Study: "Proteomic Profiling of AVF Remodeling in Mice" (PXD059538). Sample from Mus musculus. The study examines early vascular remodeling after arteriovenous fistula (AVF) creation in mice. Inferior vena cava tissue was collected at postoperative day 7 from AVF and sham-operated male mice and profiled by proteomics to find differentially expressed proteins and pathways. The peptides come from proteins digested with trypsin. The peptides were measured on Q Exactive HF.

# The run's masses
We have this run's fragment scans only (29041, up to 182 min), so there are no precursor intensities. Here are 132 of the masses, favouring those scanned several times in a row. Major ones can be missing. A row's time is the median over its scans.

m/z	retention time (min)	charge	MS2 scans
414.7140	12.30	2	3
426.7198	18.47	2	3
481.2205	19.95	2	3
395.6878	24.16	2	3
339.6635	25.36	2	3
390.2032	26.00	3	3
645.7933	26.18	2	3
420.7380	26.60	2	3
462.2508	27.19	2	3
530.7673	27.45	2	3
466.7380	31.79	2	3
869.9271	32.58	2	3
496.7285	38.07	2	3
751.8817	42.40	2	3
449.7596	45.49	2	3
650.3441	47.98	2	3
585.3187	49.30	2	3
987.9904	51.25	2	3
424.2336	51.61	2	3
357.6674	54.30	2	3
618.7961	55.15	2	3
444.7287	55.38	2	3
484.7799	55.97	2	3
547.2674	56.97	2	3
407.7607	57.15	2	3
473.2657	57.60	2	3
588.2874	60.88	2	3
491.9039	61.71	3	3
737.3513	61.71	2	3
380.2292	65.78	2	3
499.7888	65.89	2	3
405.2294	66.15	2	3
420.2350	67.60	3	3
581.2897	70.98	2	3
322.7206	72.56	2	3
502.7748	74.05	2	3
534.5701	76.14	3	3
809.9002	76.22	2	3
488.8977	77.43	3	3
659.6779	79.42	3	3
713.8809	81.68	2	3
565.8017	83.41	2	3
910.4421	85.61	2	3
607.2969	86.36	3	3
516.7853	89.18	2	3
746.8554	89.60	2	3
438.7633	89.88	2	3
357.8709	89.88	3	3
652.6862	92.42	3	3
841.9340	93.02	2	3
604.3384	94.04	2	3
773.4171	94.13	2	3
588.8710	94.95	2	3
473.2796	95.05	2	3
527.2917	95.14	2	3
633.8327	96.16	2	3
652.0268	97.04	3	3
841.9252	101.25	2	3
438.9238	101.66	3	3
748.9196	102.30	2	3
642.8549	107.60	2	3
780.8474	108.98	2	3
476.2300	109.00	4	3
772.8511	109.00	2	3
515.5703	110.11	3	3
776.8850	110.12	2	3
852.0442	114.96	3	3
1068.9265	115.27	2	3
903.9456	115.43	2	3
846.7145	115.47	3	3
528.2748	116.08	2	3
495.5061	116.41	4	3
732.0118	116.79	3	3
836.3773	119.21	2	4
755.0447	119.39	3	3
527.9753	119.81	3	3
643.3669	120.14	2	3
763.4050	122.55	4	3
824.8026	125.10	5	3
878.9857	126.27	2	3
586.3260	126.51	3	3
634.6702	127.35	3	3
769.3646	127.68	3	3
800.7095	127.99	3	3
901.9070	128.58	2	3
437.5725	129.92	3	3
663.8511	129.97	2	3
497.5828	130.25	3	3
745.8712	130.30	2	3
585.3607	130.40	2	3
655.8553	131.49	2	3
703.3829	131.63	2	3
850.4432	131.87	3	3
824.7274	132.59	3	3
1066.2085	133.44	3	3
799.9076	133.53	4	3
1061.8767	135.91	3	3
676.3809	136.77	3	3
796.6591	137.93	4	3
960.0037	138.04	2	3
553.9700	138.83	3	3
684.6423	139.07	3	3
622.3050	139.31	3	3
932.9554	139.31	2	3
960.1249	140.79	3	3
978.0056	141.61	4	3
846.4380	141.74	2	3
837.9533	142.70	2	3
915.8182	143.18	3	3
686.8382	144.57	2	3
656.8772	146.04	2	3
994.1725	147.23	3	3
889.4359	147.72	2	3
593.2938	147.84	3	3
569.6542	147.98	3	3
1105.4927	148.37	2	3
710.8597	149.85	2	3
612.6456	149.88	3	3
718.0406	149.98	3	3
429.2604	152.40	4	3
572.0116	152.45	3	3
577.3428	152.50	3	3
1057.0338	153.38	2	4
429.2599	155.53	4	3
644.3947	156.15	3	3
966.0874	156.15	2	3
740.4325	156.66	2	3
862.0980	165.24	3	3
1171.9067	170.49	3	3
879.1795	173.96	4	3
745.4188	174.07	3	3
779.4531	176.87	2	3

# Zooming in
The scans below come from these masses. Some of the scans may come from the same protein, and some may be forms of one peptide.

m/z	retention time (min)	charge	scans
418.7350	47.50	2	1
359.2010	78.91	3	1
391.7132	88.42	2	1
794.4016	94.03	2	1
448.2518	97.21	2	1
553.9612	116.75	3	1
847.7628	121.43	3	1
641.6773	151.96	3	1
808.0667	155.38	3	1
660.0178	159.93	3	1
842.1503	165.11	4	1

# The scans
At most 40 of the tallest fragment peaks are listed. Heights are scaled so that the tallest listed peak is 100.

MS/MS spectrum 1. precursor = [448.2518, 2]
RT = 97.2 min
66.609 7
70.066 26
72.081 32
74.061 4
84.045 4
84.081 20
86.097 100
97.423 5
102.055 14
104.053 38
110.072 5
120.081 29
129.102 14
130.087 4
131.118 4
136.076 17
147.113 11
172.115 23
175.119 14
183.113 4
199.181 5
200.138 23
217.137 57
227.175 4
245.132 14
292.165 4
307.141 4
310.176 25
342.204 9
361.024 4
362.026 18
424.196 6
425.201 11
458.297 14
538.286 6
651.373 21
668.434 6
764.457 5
Peptide matches:
- MLLIDYK (0.99)
Matched peaks: 84.081 immonium K-NH3, 86.097 immonium L/I, 104.053 immonium M, 129.102 y1-H2O, 130.087 y1-NH3, 136.076 immonium Y, 147.113 y1, 199.181 internal-LL-CO, 217.137 a2, 227.175 internal-LL, 245.132 b2, 292.165 y2-H2O, 310.176 y2, 342.204 internal-LID, 425.201 y3, 538.286 y4, 651.373 y5, 764.457 y6

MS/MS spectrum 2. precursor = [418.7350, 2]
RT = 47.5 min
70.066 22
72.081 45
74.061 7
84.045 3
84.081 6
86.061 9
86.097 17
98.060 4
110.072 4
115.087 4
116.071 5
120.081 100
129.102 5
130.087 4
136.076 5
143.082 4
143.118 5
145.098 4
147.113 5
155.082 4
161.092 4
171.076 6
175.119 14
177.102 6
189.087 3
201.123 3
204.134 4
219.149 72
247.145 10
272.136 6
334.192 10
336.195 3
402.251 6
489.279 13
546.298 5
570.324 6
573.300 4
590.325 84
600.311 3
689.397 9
Peptide matches:
- FVTSINR (0.99)
Matched peaks: 72.081 immonium V, 74.061 immonium T, 86.097 immonium L/I, 120.081 immonium F, 161.092 internal-TS-CO, 171.076 internal-TS-H2O, 175.119 y1, 189.087 internal-TS, 201.123 internal-VT, 219.149 a2, 247.145 b2, 272.136 y2-NH3, 336.195 y6-H2O++, 402.251 y3, 489.279 y4, 573.300 y5-NH3, 590.325 y5, 689.397 y6

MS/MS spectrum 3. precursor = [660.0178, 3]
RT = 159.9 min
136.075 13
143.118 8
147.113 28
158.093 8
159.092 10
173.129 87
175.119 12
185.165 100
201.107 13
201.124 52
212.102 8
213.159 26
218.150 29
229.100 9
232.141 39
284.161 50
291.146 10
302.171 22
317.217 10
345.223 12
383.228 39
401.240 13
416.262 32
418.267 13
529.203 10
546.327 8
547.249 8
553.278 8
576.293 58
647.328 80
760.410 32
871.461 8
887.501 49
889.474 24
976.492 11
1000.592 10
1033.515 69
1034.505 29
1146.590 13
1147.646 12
Peptide matches:
- SITVIGGGFLGSELAC[+57.0215]ALGR (0.99)
Matched peaks: 158.093 y1-NH3, 173.129 a2, 175.119 y1, 185.165 internal-VI-CO, 201.124 b2, 213.159 internal-VI, 232.141 y2, 284.161 b3-H2O, 302.171 b3, 345.223 y3, 383.228 b4-H2O, 401.240 b4, 416.262 y4, 576.293 y5, 647.328 y6, 760.410 y7, 889.474 y18++, 976.492 y9, 1033.515 y10, 1146.590 y11

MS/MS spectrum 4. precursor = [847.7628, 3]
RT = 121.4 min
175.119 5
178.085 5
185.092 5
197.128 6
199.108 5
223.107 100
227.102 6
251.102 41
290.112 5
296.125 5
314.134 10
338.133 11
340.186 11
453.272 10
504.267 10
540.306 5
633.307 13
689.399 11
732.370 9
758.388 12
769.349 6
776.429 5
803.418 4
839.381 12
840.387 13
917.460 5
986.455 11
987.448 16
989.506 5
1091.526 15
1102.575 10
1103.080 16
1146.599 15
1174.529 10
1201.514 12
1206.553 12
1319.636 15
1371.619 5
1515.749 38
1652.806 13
Peptide matches:
- SYSPELIVHPVLDSSNAVEEVEK (0.99)
Matched peaks: 185.092 internal-SP, 197.128 internal-PV, 199.108 internal-PE-CO, 223.107 a2, 227.102 internal-PE, 251.102 b2, 296.125 internal-SPE-H2O, 314.134 internal-SPE, 338.133 b3, 340.186 internal-PEL, 453.272 internal-PELI, 504.267 y4, 633.307 y5, 689.399 internal-PELIVH, 732.370 y6, 758.388 y14++, 803.418 y7, 917.460 y8, 987.448 y9-NH3, 1091.526 y10, 1102.575 y20++, 1103.080 y20++ M+1, 1206.553 y11, 1319.636 y12, 1515.749 y14, 1652.806 y15

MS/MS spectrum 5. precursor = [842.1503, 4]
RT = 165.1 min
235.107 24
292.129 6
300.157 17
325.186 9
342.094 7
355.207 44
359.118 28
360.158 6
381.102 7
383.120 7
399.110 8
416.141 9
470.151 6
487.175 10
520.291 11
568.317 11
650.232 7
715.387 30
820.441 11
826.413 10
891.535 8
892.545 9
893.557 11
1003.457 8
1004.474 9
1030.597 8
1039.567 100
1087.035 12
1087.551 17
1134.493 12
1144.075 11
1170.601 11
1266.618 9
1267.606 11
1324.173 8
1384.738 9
Peptide matches:
- NDEGAYALDMLFQNFDHTLMPVQFNVHAK (0.90)
Matched peaks: 235.107 internal-AY, 292.129 internal-GAY, 300.157 internal-ALD, 325.186 internal-PVQ, 342.094 b3-NH3, 355.207 y3, 359.118 b3, 360.158 internal-LDM, 399.110 b4-NH3, 416.141 b4, 470.151 b5-NH3, 487.175 b5, 520.291 y9++, 568.317 y5, 650.232 b6, 715.387 y6, 826.413 y7-NH3, 1039.567 y9, 1087.035 y18++, 1170.601 y10, 1266.618 y21++, 1384.738 y12

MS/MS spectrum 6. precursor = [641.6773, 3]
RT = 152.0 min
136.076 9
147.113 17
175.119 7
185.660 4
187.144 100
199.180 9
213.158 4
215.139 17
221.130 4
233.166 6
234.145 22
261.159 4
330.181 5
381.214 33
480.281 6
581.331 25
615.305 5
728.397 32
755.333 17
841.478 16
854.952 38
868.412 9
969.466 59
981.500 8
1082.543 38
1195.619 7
Peptide matches:
- TLGVRPDDDLLFTVFSK (0.99)
Matched peaks: 147.113 y1, 187.144 a2, 215.139 b2, 233.166 internal-LF-CO, 234.145 y2, 261.159 internal-LF, 381.214 y3, 480.281 y4, 581.331 y5, 728.397 y6, 841.478 y7, 854.952 y15++, 969.466 b9, 1082.543 b10, 1195.619 b11

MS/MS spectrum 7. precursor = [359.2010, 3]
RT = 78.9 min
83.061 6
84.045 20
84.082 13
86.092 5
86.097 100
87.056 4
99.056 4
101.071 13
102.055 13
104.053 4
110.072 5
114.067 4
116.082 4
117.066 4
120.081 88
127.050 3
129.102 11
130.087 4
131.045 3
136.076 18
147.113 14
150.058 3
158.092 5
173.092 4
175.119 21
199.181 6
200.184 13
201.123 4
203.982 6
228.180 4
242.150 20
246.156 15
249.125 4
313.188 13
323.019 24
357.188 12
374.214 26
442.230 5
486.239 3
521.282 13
Peptide matches:
- LQAEIFQAR (0.99)
Matched peaks: 84.045 immonium E-H2O, 86.097 immonium L/I, 101.071 immonium Q, 102.055 immonium E, 120.081 immonium F, 158.092 y1-NH3, 175.119 y1, 242.150 b2, 246.156 y2, 313.188 b3, 357.188 y3-NH3, 374.214 y3, 442.230 b4, 521.282 y4

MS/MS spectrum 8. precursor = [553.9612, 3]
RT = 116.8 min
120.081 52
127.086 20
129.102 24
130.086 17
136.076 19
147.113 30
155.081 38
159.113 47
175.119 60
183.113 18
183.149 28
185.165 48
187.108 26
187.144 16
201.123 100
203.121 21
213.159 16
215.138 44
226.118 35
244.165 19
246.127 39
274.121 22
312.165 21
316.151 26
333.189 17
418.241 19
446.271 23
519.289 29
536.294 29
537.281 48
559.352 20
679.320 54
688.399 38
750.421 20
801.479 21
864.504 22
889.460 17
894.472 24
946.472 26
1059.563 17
Peptide matches:
- SVTDVVIGPLC[+57.0215]TSVGR (0.99)
Matched peaks: 159.113 a2, 175.119 y1, 187.108 b2, 316.151 internal-VTD, 418.241 y4, 519.289 y5, 679.320 y6, 889.460 y8, 946.472 y9, 1059.563 y10

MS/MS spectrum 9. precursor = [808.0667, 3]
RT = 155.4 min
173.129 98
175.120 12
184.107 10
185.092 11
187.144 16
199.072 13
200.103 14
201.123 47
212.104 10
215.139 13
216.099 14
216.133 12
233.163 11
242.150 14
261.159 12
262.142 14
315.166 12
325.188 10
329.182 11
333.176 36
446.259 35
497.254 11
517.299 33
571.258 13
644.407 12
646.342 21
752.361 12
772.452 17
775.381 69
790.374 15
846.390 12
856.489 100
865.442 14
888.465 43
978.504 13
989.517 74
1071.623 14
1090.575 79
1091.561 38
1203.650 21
Peptide matches:
- SLQADTTNTDTALTTLEEALADK (0.99)
Matched peaks: 173.129 a2, 187.144 internal-LT-CO, 200.103 internal-QA, 201.123 b2, 215.139 internal-LT, 216.099 internal-TN, 242.150 internal-LQ, 262.142 y2, 315.166 y3-H2O, 329.182 b3, 333.176 y3, 446.259 y4, 517.299 y5, 646.342 y6, 775.381 y7, 888.465 y8, 989.517 y9, 1090.575 y10, 1203.650 y11

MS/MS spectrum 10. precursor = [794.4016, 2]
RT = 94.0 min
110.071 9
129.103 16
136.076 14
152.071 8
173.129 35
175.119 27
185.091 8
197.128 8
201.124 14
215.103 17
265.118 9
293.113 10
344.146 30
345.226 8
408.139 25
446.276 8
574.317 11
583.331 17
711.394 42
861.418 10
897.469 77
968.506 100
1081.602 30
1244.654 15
Peptide matches:
- VDEYLAWQHTGLR (0.99)
Matched peaks: 110.071 immonium H, 136.076 immonium Y, 175.119 y1, 215.103 b2, 265.118 internal-EY-CO, 293.113 internal-EY, 344.146 b3, 345.226 y3, 408.139 internal-DEY, 446.276 y4, 583.331 y5, 711.394 y6, 897.469 y7, 968.506 y8, 1081.602 y9, 1244.654 y10

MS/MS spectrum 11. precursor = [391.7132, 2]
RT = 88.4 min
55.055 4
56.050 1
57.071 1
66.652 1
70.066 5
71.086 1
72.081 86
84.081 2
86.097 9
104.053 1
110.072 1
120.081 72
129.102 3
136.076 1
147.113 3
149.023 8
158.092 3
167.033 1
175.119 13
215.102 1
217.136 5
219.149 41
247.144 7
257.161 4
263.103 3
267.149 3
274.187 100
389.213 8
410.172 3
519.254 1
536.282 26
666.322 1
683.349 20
Peptide matches:
- VFGQGFK (0.80)
Matched peaks: 72.081 immonium V, 84.081 immonium K-NH3, 120.081 immonium F, 129.102 y1-H2O, 147.113 y1, 219.149 a2, 247.144 b2, 519.254 y5-NH3, 536.282 y5, 666.322 y6-NH3, 683.349 y6

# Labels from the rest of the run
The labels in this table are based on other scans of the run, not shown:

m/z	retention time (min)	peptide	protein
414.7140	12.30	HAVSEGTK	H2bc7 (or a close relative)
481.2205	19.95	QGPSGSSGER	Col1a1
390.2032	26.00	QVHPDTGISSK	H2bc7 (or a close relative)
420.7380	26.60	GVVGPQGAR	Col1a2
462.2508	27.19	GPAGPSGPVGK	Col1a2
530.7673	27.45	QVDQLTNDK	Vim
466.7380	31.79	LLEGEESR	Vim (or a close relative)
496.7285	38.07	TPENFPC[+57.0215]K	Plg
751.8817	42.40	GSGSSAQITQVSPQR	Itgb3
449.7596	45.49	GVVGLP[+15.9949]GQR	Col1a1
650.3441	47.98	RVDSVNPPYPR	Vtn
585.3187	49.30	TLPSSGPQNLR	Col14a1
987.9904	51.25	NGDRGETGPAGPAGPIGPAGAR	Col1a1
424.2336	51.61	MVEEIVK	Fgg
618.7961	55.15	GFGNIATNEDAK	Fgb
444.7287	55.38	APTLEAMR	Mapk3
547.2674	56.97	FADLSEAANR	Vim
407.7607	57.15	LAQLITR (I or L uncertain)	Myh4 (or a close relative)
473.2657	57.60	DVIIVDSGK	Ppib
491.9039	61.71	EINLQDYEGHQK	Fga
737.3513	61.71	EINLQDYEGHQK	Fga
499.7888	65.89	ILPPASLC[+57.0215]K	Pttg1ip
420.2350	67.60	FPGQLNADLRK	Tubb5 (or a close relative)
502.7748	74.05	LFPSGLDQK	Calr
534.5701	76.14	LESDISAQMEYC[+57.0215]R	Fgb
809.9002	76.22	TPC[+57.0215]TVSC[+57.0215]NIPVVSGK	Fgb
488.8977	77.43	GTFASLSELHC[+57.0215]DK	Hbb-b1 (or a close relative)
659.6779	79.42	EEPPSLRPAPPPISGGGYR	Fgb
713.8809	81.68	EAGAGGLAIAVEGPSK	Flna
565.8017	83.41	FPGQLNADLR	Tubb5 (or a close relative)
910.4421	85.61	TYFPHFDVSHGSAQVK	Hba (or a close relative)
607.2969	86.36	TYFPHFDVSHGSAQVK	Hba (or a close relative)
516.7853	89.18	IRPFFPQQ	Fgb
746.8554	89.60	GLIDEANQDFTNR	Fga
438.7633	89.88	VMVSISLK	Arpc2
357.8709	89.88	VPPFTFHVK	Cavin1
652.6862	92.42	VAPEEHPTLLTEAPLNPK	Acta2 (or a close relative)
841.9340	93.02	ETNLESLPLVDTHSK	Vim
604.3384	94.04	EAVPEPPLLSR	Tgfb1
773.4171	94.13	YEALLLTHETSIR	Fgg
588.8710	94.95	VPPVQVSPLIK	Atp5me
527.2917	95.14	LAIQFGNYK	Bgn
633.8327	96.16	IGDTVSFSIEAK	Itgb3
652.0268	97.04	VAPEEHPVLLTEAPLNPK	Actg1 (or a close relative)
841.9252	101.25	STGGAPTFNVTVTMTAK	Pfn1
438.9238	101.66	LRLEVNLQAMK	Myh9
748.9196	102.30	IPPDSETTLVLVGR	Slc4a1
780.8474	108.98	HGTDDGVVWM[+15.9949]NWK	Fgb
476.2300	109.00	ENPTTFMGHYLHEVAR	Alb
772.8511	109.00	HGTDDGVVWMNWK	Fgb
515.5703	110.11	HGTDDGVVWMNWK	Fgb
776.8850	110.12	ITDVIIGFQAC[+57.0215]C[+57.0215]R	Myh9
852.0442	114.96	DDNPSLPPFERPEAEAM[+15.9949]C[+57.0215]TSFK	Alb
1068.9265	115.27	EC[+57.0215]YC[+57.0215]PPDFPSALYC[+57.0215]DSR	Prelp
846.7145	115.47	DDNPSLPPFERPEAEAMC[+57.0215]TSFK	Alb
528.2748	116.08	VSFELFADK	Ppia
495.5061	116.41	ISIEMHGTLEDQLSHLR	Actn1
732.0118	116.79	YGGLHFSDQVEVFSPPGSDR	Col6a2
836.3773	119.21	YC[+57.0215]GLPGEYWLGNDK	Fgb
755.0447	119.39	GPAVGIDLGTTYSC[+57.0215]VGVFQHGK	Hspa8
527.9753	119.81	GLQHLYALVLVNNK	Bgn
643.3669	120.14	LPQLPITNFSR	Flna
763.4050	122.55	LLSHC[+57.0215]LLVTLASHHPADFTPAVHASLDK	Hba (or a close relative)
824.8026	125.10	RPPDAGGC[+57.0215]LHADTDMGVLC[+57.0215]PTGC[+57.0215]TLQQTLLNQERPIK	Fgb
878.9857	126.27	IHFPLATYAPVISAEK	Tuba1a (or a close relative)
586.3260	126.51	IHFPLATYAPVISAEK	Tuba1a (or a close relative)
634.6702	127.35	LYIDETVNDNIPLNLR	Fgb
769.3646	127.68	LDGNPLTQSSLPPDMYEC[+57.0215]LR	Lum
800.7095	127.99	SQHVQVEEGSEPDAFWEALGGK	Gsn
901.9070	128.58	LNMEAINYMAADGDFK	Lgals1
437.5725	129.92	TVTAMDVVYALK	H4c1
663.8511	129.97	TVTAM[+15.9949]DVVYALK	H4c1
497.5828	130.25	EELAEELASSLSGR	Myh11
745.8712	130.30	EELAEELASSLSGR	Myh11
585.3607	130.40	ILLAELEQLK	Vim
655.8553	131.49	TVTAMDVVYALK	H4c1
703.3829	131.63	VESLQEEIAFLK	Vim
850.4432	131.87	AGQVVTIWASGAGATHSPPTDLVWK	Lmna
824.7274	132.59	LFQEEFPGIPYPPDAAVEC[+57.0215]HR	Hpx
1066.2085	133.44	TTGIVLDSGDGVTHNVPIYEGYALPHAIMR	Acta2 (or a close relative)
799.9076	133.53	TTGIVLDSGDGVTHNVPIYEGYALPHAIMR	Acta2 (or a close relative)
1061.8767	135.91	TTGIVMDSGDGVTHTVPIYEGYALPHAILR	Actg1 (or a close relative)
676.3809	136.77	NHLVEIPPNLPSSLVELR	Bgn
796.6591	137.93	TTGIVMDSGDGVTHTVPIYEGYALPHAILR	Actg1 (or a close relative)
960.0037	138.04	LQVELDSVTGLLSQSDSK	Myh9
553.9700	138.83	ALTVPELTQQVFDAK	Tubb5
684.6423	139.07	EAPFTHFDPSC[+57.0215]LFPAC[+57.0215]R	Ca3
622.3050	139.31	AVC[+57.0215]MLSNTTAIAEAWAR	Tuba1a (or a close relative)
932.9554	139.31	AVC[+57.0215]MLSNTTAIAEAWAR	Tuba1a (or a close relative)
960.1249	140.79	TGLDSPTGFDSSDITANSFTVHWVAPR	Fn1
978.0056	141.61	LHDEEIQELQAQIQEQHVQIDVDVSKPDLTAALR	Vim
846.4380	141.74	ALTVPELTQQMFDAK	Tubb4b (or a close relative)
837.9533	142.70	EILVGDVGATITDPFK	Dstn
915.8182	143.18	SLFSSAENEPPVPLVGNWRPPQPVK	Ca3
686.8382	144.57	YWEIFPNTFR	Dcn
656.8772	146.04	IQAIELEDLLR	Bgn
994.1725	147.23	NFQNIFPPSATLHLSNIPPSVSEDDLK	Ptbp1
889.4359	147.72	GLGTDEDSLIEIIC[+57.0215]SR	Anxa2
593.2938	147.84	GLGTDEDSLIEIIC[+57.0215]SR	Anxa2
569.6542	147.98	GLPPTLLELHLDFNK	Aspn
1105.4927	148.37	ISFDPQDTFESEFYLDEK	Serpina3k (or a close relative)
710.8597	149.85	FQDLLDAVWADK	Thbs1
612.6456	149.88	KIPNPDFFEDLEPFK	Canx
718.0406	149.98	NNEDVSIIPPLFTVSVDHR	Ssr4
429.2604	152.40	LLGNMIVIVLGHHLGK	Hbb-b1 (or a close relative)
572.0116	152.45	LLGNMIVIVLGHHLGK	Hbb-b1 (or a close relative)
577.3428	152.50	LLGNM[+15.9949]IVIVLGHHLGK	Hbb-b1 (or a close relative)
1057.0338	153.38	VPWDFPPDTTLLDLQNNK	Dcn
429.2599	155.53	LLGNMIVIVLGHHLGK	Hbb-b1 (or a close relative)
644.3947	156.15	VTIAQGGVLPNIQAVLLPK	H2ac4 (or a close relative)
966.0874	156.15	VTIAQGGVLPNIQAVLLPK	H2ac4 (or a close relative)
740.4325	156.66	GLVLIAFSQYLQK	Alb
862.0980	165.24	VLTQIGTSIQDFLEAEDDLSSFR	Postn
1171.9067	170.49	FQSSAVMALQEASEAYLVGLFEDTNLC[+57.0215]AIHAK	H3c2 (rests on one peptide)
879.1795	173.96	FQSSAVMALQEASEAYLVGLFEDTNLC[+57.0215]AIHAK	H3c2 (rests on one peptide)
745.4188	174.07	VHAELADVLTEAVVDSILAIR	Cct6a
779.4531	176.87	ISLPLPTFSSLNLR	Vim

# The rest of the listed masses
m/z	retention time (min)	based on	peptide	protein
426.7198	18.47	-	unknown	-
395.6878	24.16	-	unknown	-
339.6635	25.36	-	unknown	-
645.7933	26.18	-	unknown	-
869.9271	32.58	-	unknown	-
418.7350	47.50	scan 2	FVTSINR	Ceacam10
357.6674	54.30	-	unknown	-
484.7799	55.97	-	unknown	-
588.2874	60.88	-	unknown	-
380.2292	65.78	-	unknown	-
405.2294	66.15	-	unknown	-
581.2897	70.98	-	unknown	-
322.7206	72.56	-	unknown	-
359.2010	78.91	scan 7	LQAEIFQAR	Apoe
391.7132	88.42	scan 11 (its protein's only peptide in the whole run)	VFGQGFK (uncertain)	Vwde, if the peptide is right (rests on one peptide)
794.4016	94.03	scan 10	VDEYLAWQHTGLR	Gstt1
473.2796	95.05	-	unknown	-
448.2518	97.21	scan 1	MLLIDYK	Plxna4
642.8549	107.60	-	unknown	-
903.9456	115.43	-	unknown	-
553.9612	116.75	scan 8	SVTDVVIGPLC[+57.0215]TSVGR	Cav2
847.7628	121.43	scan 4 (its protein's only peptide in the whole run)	SYSPELIVHPVLDSSNAVEEVEK	Naxd (rests on one peptide)
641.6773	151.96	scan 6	TLGVRPDDDLLFTVFSK	Plxna4
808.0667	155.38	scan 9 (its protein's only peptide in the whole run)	SLQADTTNTDTALTTLEEALADK	Erc1 (rests on one peptide)
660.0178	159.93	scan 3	SITVIGGGFLGSELAC[+57.0215]ALGR	Aifm1
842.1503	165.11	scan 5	NDEGAYALDMLFQNFDHTLMPVQFNVHAK	Ceacam10

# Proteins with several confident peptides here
- Scans 1 and 6: 2 peptides of Plexin-A4 (Plxna4, Q80UG2). These scans cover residues 116-122 and 324-340 of its 1893 residues.
- Scans 2 and 5: 2 peptides of Cell adhesion molecule CEACAM10 (Ceacam10, Q61400). These scans cover residues 82-88 and 235-263 of its 265 residues.